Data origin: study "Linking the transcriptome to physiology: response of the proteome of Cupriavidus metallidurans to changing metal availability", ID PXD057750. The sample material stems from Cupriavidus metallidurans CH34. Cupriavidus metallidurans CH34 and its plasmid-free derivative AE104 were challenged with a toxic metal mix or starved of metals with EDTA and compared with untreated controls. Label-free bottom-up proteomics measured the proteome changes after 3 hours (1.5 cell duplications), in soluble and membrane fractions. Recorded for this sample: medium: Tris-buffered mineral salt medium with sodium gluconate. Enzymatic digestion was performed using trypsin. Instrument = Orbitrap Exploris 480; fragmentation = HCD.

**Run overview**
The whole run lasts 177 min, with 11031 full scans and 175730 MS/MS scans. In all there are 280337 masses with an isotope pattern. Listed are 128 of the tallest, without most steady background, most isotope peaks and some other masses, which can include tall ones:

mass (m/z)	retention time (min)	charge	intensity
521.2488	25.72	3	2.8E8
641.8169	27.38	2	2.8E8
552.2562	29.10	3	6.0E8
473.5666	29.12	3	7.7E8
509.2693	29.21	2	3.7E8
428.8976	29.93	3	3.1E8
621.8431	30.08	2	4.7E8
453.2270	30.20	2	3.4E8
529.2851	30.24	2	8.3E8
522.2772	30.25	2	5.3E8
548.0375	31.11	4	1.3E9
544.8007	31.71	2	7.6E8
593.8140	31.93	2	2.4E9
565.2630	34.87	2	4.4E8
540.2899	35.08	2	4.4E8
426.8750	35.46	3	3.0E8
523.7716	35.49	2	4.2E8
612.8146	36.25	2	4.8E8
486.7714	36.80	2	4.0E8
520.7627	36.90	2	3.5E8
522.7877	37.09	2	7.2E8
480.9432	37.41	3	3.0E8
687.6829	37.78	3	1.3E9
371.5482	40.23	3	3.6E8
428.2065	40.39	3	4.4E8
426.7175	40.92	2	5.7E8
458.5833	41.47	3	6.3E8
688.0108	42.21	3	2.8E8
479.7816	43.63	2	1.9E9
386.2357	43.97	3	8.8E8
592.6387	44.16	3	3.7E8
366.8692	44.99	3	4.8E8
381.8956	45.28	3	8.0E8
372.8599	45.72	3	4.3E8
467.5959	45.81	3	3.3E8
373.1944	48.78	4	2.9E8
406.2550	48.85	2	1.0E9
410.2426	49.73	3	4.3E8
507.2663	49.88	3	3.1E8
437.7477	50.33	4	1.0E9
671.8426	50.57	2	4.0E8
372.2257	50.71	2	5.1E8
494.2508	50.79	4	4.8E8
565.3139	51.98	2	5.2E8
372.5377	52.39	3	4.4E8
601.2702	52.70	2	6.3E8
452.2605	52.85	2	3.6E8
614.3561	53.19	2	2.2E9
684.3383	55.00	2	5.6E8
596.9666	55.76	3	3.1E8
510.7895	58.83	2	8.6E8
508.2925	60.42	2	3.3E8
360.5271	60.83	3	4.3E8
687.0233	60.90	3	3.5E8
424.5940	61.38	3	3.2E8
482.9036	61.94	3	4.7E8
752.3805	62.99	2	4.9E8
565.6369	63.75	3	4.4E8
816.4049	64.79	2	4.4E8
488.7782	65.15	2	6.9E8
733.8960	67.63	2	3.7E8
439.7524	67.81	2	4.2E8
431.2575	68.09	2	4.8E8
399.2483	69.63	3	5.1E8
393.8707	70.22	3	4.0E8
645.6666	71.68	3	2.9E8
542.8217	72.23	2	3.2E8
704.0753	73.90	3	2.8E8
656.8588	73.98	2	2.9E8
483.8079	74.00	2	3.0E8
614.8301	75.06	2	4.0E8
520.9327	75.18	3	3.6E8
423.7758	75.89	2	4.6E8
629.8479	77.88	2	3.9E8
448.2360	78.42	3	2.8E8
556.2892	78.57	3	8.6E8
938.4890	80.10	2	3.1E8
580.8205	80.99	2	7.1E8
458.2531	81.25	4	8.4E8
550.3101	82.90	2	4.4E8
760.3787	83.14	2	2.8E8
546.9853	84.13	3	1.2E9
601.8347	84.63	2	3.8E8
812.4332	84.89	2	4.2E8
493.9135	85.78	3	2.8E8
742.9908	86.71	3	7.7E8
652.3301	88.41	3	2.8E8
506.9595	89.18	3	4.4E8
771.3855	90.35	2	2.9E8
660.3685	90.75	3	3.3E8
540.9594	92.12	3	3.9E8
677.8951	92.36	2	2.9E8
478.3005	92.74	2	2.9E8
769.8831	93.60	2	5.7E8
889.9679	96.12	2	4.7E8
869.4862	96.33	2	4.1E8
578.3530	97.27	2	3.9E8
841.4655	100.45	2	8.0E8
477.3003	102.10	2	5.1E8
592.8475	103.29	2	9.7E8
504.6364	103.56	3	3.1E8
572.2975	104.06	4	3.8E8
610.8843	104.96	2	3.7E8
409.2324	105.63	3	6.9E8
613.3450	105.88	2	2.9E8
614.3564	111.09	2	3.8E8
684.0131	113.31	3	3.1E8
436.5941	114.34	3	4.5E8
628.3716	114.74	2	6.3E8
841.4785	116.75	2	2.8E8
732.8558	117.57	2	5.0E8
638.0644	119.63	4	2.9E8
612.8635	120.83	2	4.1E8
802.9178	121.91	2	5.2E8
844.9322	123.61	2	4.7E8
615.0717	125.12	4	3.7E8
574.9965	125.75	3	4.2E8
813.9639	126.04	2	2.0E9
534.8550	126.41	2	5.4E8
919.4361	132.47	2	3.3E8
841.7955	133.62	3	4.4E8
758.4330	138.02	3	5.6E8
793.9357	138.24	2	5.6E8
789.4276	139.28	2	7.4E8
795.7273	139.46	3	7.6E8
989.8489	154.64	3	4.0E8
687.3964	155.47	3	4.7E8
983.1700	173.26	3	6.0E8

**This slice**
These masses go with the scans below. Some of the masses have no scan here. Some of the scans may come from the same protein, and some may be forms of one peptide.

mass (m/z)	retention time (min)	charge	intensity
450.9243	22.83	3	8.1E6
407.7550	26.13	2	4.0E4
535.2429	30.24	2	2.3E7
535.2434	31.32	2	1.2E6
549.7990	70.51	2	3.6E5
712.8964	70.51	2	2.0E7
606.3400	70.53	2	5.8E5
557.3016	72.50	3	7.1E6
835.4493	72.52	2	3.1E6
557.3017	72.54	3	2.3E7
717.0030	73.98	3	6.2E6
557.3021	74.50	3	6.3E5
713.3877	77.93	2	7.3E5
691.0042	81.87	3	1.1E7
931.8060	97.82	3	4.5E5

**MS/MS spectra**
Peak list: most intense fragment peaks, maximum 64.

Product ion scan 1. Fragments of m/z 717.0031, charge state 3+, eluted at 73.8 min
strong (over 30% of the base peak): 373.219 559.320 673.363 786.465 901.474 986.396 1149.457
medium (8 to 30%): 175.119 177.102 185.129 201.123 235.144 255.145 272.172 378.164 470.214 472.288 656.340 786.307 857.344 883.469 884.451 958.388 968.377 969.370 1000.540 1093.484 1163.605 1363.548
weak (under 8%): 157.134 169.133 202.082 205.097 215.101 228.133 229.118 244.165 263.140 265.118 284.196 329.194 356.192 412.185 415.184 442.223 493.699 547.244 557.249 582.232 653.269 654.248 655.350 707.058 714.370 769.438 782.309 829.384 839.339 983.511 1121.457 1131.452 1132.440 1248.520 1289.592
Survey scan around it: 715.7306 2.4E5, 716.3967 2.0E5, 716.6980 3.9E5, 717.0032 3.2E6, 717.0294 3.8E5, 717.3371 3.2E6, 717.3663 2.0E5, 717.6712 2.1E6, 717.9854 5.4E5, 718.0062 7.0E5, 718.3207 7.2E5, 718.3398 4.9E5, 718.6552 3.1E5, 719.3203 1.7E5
Potential peptides:
1) GFGAHSNDAEYVDLNSVTPR: 0.99
Protein: Carboxypeptidase G2 (CPDG2) (Rmet_0024, Q1LSG6)
Annotation:
986.396  b10
901.474  y8
673.363  y6
559.320  y5
1149.457  b11
373.219  y3
272.172  y2
857.344  b9
1000.540  y9
255.145  y2-NH3
884.451  y8-NH3
472.288  y4
175.119  y1
235.144  internal YV-CO
786.307  b8
1363.548  b13
177.102  a2
201.123  internal VT
656.340  y6-NH3
378.164  internal YVD
470.214  b5
1163.605  y10
969.370  b10-NH3
968.377  b10-H2O
883.469  y8-H2O
839.339  b9-H2O
557.249  b6
215.101  internal VD
356.192  y3-NH3
263.140  internal YV
1121.457  a11
493.699  b10(2+)
983.511  y9-NH3
1131.452  b11-H2O
202.082  internal SN
228.133  y4-NH3(2+)
1248.520  b12
1132.440  b11-NH3
205.097  b2
655.350  y6-H2O
229.118  internal DL

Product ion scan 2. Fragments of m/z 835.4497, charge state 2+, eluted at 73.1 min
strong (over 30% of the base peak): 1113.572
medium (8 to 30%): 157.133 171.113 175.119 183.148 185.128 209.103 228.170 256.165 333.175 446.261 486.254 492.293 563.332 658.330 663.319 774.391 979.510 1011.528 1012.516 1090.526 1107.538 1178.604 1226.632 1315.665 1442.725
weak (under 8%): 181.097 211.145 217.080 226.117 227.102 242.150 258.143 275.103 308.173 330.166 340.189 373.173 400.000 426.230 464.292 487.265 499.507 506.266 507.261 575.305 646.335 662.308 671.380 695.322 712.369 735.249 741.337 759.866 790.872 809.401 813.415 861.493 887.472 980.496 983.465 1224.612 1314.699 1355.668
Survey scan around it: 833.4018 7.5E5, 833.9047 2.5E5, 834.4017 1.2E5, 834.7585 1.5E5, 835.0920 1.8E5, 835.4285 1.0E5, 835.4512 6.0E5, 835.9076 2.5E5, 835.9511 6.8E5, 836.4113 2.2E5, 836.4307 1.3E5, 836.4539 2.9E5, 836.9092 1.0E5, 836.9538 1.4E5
Potential peptides:
1) ALAVHAQGIYAEIGEK: 0.99
Protein: Carboxypeptidase G2 (CPDG2) (Rmet_0024, Q1LSG6)
Annotation:
1178.604  y11
256.165  b3
333.175  y3
658.330  y12(2+)
1315.665  y12
446.261  y4
185.128  b2
979.510  y9
492.293  b5
228.170  a3
157.133  a2
563.332  b6
646.335  y6
861.493  b9
575.305  y5
308.173  internal AVH
809.401  y7
258.143  y2-H2O

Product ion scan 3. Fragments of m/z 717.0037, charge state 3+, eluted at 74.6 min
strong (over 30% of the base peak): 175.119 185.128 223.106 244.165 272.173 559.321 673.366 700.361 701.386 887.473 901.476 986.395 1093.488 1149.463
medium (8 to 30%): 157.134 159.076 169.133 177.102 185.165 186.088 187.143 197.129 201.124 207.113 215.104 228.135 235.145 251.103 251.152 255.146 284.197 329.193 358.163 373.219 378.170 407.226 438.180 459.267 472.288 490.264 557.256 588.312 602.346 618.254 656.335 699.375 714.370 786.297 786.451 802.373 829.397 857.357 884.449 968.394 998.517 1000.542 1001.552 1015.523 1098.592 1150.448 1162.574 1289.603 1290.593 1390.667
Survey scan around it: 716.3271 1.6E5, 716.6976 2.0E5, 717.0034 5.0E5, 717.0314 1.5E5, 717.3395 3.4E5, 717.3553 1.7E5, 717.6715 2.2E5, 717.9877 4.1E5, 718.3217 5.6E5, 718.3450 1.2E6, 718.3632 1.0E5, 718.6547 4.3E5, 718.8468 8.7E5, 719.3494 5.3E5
Same precursor as scan 1. Shared peaks include scan 1's y1, y2, y3, y4, y5, y6, y8 and y9.
Potential peptides:
1) GFGAHSNDAEYVDLNSVTPR: 0.99
Protein: Carboxypeptidase G2 (CPDG2) (Rmet_0024, Q1LSG6)
Annotation:
986.395  b10
673.366  y6
901.476  y8
272.173  y2
175.119  y1
559.321  y5
1149.463  b11
857.357  b9
373.219  y3
786.451  y7
255.146  y2-NH3
378.170  internal YVD
656.335  y6-NH3
1001.552  y9+i
228.135  y4-NH3(2+)
1000.542  y9
557.256  b6
472.288  y4
884.449  y8-NH3
177.102  a2
968.394  b10-H2O

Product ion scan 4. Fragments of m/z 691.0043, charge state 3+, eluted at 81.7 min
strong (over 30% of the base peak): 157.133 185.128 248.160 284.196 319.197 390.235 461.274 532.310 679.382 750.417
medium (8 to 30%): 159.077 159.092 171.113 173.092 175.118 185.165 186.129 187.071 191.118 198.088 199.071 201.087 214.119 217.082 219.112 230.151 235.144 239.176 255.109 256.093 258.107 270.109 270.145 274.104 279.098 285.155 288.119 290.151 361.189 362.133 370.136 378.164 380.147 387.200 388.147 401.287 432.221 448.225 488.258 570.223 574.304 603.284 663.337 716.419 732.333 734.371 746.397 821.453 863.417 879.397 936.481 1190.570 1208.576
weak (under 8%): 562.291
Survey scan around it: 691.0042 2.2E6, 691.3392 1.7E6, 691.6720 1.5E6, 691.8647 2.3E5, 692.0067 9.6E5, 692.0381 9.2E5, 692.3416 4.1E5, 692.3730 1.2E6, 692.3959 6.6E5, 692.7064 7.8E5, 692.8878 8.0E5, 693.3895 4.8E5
Potential peptides:
1) LAVYDTAEGGGTDAAFAAAATK: 0.99
Protein: Carboxypeptidase G2 (CPDG2) (Rmet_0024, Q1LSG6)
Annotation:
185.128  b2
679.382  y7
532.310  y6
750.417  y8
157.133  a2
461.274  y5
390.235  y4
284.196  b3
248.160  y2
319.197  y3
821.453  y9
936.481  y10
217.082  internal DT
290.151  internal AAF
191.118  internal AF-CO
173.092  internal TA
1190.570  y14-H2O
361.189  internal AAFA
219.112  internal AF
214.119  internal AAA
270.109  internal DTA-H2O
279.098  internal YD
734.371  b7
199.071  internal DT-H2O
380.147  internal YDT
288.119  internal DTA
258.107  internal AEG
187.071  internal EG
1208.576  y14
201.087  internal AE
159.077  internal GT
256.093  internal GTD-H2O
362.133  internal YDT-H2O
230.151  y2-H2O
274.104  internal GTD
378.164  internal VYD
863.417  b8
171.113  internal AV
285.155  internal AAAA
663.337  b6
562.291  b5

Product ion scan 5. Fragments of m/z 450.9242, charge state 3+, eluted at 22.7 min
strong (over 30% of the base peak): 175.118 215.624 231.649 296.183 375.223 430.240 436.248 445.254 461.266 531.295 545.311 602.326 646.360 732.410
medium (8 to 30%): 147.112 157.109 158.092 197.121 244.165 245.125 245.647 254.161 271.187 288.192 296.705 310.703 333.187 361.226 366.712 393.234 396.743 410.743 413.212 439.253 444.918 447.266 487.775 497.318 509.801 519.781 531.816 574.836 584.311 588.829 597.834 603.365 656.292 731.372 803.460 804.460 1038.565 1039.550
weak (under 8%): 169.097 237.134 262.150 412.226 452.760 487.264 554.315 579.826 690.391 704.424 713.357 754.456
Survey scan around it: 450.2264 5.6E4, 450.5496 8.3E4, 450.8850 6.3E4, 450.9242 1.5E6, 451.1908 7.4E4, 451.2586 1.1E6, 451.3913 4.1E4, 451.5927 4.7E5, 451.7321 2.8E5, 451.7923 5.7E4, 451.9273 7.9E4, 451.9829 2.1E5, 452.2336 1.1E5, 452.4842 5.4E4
Potential peptides:
1) RRPPLEATPASR: 0.99
Protein: Carboxypeptidase G2 (CPDG2) (Rmet_0024, Q1LSG6)
Annotation:
430.240  y4
175.118  y1
461.266  b8(2+)
602.326  y6
545.311  b10(2+)
215.624  y4(2+)
375.223  b6(2+)
445.254  p-NH3(3+)
296.183  b2-NH3
531.295  y5
732.410  b6-NH3
731.372  y7
444.918  p-H2O(3+)
197.121  b3-NH3(2+)
158.092  y1-NH3
603.365  b5-NH3
254.161  b4(2+)
597.834  y11(2+)
393.234  b3-NH3
519.781  y10(2+)
1038.565  y10
245.125  y2-NH3
366.712  b6-NH3(2+)
245.647  b4-NH3(2+)
333.187  y3
588.829  b11(2+)
410.743  b7(2+)
413.212  y4-NH3
157.109  b2(2+)
310.703  b5(2+)
804.460  b7-NH3+i
803.460  b7-NH3
509.801  b9(2+)
584.311  y6-H2O
579.826  b11-H2O(2+)
452.760  b8-NH3(2+)
169.097  internal PA
262.150  y2
412.226  y4-H2O
713.357  y7-H2O

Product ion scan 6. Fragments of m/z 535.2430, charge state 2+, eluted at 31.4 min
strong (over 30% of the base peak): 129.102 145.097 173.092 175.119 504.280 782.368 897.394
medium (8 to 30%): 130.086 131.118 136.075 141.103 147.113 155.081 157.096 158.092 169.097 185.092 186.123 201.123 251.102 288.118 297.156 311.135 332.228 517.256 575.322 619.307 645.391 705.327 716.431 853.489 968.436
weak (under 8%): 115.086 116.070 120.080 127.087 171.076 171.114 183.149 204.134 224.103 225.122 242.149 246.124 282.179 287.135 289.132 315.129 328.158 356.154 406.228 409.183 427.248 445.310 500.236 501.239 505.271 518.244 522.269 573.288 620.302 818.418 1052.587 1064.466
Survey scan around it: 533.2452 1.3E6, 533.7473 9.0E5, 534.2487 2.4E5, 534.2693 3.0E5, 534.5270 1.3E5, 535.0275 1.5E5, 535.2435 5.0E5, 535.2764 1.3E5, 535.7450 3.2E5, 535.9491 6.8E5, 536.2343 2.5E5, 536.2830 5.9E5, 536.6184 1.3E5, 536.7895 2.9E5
Potential peptides:
1) TADYDSLER: 0.99
Protein: Carboxypeptidase G2 (CPDG2) (Rmet_0024, Q1LSG6)
Annotation:
145.097  a2
897.394  y7
173.092  b2
175.119  y1
782.368  y6
504.280  y4
619.307  y5
136.075  immonium Y
288.118  b3
201.123  internal SL
155.081  b2-H2O
158.092  y1-NH3
968.436  y8
287.135  y2-NH3

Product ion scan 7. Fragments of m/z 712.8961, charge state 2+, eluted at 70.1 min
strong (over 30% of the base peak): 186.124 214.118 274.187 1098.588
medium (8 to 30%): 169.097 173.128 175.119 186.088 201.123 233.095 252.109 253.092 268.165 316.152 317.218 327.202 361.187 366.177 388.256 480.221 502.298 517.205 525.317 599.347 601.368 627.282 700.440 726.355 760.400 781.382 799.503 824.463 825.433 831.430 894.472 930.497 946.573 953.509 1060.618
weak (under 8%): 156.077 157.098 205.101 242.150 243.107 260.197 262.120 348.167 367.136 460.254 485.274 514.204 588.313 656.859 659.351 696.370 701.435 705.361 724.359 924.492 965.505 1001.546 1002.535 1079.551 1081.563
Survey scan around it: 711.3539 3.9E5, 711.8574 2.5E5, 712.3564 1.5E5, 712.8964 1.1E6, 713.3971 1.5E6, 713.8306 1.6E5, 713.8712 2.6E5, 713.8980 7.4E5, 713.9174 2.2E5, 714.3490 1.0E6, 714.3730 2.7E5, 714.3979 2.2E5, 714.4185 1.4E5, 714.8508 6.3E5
Potential peptides:
1) NVIPAVATAQADVR: 0.99
Protein: Carboxypeptidase G2 (CPDG2) (Rmet_0024, Q1LSG6)
Annotation:
1098.588  y11
214.118  b2
186.124  a2
274.187  y2
169.097  internal PA
831.430  y8
175.119  y1
327.202  b3
930.497  y9
760.400  y7
268.165  internal PAV
1081.563  y11-NH3
659.351  y6
460.254  y4
1001.546  y10
588.313  y5
242.150  internal AVA

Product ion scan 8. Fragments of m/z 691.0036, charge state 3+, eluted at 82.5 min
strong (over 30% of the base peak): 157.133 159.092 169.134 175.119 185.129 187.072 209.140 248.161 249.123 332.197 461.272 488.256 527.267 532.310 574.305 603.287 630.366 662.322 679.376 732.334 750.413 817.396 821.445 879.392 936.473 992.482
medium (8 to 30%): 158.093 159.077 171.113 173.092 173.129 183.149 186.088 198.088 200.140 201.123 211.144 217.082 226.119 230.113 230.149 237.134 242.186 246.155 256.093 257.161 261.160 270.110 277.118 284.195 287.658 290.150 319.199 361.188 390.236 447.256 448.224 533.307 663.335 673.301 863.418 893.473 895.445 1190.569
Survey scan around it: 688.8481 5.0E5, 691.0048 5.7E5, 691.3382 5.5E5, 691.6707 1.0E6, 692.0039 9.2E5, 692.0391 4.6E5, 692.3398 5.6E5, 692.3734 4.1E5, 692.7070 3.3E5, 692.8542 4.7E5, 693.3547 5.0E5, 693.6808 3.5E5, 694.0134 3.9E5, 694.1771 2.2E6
Same precursor as scan 4. Shared peaks include that scan's y3, y4, y5, y6, y7, y8, y9 and y10.
Potential peptides:
1) LAVYDTAEGGGTDAAFAAAATK: 0.99
Protein: Carboxypeptidase G2 (CPDG2) (Rmet_0024, Q1LSG6)
Annotation:
679.376  y7
185.129  b2
532.310  y6
750.413  y8
461.272  y5
157.133  a2
821.445  y9
936.473  y10
248.161  y2
390.236  y4
361.188  internal AAFA
284.195  b3
863.418  b8
319.199  y3
663.335  b6
230.149  y2-H2O
447.256  b4
290.150  internal AAF
1190.569  y14-H2O

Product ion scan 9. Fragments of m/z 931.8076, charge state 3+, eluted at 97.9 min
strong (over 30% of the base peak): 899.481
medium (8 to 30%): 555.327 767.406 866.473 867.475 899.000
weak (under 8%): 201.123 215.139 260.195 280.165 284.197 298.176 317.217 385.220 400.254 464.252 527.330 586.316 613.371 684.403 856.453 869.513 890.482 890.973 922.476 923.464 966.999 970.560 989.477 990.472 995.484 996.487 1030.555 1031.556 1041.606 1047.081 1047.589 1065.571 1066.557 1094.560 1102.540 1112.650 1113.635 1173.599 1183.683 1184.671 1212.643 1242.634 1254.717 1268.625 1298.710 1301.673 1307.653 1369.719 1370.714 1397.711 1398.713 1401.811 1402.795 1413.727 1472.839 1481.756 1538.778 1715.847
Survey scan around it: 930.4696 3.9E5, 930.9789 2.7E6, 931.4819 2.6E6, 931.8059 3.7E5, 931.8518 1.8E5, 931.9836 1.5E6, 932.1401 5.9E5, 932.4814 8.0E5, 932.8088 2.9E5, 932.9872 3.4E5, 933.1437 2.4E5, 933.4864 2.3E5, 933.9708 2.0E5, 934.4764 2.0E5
Potential peptides:
1) LAVYDTAEGGGTDAAFAAAATK[+57.0215]APVIER: 0.40
Protein: Carboxypeptidase G2 (CPDG2) (Rmet_0024, Q1LSG6), if the peptide is right
Annotation:
1183.683  y11
1112.650  y10
1254.717  y12
613.371  y5
1401.811  y13
1041.606  y9
970.560  y8
684.403  y6
869.513  y7
1472.839  y14
284.197  b3

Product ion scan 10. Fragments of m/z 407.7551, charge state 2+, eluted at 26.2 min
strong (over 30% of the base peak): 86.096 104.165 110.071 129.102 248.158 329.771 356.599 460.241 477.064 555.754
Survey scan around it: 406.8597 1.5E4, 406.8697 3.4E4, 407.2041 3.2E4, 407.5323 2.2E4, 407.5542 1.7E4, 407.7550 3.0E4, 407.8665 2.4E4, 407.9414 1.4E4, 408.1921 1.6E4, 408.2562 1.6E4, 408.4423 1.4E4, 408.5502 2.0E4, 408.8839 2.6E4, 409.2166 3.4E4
Potential peptides:
1) KLIPDTK: 0.60
Protein: Carboxypeptidase G2 (CPDG2) (Rmet_0024, Q1LSG6), if the peptide is right
Annotation:
129.102  y1-H2O
86.096  immonium L/I
248.158  y2
460.241  y4

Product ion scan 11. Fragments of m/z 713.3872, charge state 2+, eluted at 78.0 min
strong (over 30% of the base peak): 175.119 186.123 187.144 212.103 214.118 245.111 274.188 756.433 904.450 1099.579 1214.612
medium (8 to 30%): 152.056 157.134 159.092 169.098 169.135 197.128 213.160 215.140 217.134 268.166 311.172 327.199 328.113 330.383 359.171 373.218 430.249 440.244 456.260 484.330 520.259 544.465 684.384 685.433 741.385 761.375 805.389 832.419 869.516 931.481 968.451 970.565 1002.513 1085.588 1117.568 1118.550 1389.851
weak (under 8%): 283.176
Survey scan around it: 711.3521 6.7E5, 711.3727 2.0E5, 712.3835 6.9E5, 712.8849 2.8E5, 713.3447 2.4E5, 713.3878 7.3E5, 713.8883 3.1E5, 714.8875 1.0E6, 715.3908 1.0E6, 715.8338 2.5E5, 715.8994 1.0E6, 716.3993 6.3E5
Against scan 7, this peptide measures about 0.98 Da heavier. Shared peaks include that scan's b2, b3, y1 and y2. Shifted by that mass: that scan's y7 to 761.375, y8 to 832.419, y9 to 931.481, y10 to 1002.513, y11 to 1099.579.
Potential peptides:
1) NVIPAVATAQ[+0.9840]ADVR: 0.90
Protein: Carboxypeptidase G2 (CPDG2) (Rmet_0024, Q1LSG6)
Annotation:
1099.579  y11
186.123  a2
214.118  b2
175.119  y1
274.188  y2
832.419  y8
1002.513  y10
327.199  b3
268.166  internal PAV
761.375  y7
931.481  y9

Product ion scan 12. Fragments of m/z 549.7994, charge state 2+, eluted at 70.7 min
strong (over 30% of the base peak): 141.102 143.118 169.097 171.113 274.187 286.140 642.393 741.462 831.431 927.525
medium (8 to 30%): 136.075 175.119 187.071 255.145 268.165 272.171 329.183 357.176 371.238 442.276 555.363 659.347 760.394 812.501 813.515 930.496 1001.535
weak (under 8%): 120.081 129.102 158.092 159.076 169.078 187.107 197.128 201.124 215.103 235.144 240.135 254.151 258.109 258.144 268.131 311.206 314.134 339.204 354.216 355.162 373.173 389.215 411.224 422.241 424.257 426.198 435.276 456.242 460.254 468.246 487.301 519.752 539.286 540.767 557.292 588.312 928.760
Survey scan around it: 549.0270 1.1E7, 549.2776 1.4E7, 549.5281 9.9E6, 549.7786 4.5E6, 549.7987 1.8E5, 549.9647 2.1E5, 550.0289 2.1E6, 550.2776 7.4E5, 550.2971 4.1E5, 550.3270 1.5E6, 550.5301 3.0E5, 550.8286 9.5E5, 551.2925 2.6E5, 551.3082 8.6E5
Against scan 7, this peptide measures about 326.19 Da lighter. The two peak together, so the shorter may have broken off the longer in the ion source. Recurring here: that scan's y2, y4, y5, y6, y7, y8, y9 and y10.
Potential peptides:
1) PAVATAQADVR: 0.99
Protein: Carboxypeptidase G2 (CPDG2) (Rmet_0024, Q1LSG6)
Annotation:
169.097  b2
286.140  internal ADV
274.187  y2
831.431  y8
141.102  a2
930.496  y9
760.394  y7
175.119  y1
268.165  b3
1001.535  y10
659.347  y6
588.312  y5
460.254  y4
422.241  b5-H2O
339.204  b4
158.092  y1-NH3
311.206  a4
389.215  y3

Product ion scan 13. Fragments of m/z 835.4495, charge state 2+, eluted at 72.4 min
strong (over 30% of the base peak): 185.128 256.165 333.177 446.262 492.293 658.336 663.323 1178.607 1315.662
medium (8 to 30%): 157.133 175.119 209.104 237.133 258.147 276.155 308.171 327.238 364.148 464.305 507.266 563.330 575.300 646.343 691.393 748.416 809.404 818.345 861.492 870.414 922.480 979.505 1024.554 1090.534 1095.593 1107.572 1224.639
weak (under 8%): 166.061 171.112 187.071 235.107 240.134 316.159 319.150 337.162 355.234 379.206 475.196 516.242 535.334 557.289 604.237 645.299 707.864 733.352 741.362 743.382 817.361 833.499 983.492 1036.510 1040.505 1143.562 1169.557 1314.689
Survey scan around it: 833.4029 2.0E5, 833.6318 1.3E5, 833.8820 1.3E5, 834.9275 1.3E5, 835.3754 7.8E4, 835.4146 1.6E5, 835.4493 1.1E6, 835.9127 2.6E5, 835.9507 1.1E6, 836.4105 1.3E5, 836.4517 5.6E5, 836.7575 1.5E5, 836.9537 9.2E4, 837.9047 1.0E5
Same precursor as scan 2. Recurring here: scan 2's y4, y5, y6, y7, y9, y11, y12 and y12(2+).
Potential peptides:
1) ALAVHAQGIYAEIGEK: 0.99
Protein: Carboxypeptidase G2 (CPDG2) (Rmet_0024, Q1LSG6)
Annotation:
256.165  b3
333.177  y3
1178.607  y11
185.128  b2
446.262  y4
658.336  y12(2+)
1315.662  y12
492.293  b5
209.104  internal HA
809.404  y7
1224.639  b12
563.330  b6
979.505  y9
861.492  b9
1107.572  y10
157.133  a2
1090.534  y10-NH3
748.416  b8
308.171  internal AVH
1095.593  b11
575.300  y5
646.343  y6
237.133  internal VH
691.393  b7
258.147  y2-H2O
1024.554  b10
327.238  a4
276.155  y2
364.148  internal YAE
922.480  y8
535.334  a6
171.112  internal AV
355.234  b4
743.382  y14(2+)
707.864  y13(2+)
337.162  internal HAQ
235.107  internal YA
379.206  internal AVHA
187.071  internal GE
833.499  a9
557.289  y5-H2O

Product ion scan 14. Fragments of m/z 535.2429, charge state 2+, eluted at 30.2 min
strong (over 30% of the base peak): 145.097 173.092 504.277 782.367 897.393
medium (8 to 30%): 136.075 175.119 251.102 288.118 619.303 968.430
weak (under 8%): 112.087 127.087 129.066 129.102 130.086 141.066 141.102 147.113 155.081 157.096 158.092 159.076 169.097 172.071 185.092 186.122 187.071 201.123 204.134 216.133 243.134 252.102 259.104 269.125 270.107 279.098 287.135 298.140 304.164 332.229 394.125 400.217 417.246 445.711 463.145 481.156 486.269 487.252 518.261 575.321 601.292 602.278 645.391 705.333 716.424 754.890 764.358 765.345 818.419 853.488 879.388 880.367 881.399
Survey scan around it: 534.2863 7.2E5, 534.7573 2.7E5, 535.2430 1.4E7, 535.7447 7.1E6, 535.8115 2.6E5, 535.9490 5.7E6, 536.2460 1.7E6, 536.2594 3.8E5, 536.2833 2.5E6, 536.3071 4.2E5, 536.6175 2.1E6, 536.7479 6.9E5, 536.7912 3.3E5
The same precursor as scan 6. Recurring here: that scan's b2, b3, y1, y4, y5, y6, y7 and y8.
Potential peptides:
1) TADYDSLER: 0.99
Protein: Carboxypeptidase G2 (CPDG2) (Rmet_0024, Q1LSG6)
Annotation:
145.097  a2
897.393  y7
504.277  y4
173.092  b2
782.367  y6
619.303  y5
175.119  y1
288.118  b3
968.430  y8
251.102  internal DY-CO
136.075  immonium Y
279.098  internal DY
287.135  y2-NH3
880.367  y7-NH3
879.388  y7-H2O
270.107  b3-H2O
304.164  y2
602.278  y5-NH3
187.071  internal AD
481.156  internal DYDS
417.246  y3
159.076  internal AD-CO
601.292  y5-H2O
155.081  b2-H2O
158.092  y1-NH3
394.125  internal DYD
243.134  internal LE
486.269  y4-H2O
487.252  y4-NH3
400.217  y3-NH3
201.123  internal SL
765.345  y6-NH3
112.087  immonium R-NH3
764.358  y6-H2O

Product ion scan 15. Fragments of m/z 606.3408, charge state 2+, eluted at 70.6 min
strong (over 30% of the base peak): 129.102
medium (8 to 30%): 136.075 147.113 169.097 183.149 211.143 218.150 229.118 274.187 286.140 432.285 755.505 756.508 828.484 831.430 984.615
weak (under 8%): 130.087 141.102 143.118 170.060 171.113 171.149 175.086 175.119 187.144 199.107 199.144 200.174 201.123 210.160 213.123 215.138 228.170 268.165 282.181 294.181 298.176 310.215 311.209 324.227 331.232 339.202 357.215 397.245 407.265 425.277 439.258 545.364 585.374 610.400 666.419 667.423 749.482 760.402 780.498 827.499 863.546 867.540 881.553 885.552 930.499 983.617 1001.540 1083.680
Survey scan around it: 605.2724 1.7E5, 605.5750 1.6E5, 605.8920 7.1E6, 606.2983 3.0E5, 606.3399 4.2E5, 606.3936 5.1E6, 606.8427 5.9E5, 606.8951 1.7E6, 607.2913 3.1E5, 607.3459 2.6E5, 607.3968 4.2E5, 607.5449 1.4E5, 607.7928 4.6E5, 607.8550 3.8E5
Relative to scan 12, this peptide measures about 113.08 Da heavier. The two peak together, so the shorter may have broken off the longer in the ion source. Recurring here: that scan's y1, y2, y7, y8, y9 and y10. Moved by the same mass: scan 12's b2 to 282.181 (b3 here).
Potential peptides:
1) IPAVATAQADVR: 0.85
Protein: Carboxypeptidase G2 (CPDG2) (Rmet_0024, Q1LSG6)
Annotation:
183.149  a2
211.143  b2
831.430  y8
274.187  y2
175.119  y1
1001.540  y10
760.402  y7
930.499  y9
282.181  b3

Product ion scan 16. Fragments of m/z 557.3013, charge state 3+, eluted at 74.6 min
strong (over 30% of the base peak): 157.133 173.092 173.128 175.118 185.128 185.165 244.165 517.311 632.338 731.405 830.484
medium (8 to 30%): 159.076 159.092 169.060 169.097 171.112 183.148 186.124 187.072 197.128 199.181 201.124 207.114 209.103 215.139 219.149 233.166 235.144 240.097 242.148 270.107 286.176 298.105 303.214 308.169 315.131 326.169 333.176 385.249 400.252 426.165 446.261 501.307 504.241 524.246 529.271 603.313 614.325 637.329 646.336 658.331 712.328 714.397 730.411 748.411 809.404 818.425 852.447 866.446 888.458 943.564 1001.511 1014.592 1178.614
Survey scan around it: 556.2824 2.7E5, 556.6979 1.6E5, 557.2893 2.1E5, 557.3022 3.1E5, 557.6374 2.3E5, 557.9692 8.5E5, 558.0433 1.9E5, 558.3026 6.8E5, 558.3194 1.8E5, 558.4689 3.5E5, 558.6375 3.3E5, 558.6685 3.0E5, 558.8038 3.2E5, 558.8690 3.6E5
Same neutral mass as scan 13, at another charge, but 2 min later. The peaks in common include scan 13's b2, b8, y3, y4, y6, y7, y11 and y12(2+).
Potential peptides:
1) ALAVHAQGIYAEIGEK: 0.99
Protein: Carboxypeptidase G2 (CPDG2) (Rmet_0024, Q1LSG6)
Annotation:
157.133  a2
185.128  b2
809.404  y7
748.411  b8
646.336  y6
446.261  y4
333.176  y3
730.411  b8-H2O
1178.614  y11
658.331  y12(2+)

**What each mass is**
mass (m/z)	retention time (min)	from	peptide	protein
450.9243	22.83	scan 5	RRPPLEATPASR	Carboxypeptidase G2 (CPDG2) (Q1LSG6)
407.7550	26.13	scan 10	KLIPDTK (uncertain)	Carboxypeptidase G2 (CPDG2) (Q1LSG6), if the peptide is right
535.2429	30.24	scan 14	TADYDSLER	Carboxypeptidase G2 (CPDG2) (Q1LSG6)
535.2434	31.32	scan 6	TADYDSLER	Carboxypeptidase G2 (CPDG2) (Q1LSG6)
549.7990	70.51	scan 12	PAVATAQADVR	Carboxypeptidase G2 (CPDG2) (Q1LSG6)
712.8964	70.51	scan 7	NVIPAVATAQADVR	Carboxypeptidase G2 (CPDG2) (Q1LSG6)
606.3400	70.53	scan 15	IPAVATAQADVR	Carboxypeptidase G2 (CPDG2) (Q1LSG6)
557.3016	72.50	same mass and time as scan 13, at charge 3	ALAVHAQGIYAEIGEK	Carboxypeptidase G2 (CPDG2) (Q1LSG6)
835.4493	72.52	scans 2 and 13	ALAVHAQGIYAEIGEK	Carboxypeptidase G2 (CPDG2) (Q1LSG6)
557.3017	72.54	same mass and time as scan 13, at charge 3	ALAVHAQGIYAEIGEK	Carboxypeptidase G2 (CPDG2) (Q1LSG6)
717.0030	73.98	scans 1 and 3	GFGAHSNDAEYVDLNSVTPR	Carboxypeptidase G2 (CPDG2) (Q1LSG6)
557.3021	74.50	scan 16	ALAVHAQGIYAEIGEK	Carboxypeptidase G2 (CPDG2) (Q1LSG6)
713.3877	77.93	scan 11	NVIPAVATAQ[+0.9840]ADVR	Carboxypeptidase G2 (CPDG2) (Q1LSG6)
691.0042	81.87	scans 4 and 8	LAVYDTAEGGGTDAAFAAAATK	Carboxypeptidase G2 (CPDG2) (Q1LSG6)
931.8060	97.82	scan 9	LAVYDTAEGGGTDAAFAAAATK[+57.0215]APVIER (only a guess)	Carboxypeptidase G2 (CPDG2) (Q1LSG6), if the peptide is right

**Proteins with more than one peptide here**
- Scans 1, 2, 3, 4, 5, 6, 7, 8, 11, 12, 13, 14, 15 and 16: 8 peptides of Carboxypeptidase G2 (CPDG2) (Rmet_0024, Q1LSG6). These scans cover residues 293-306, 310-318, 341-390 and 401-420 of its 438 residues. Scans 9 and 10 may belong here too.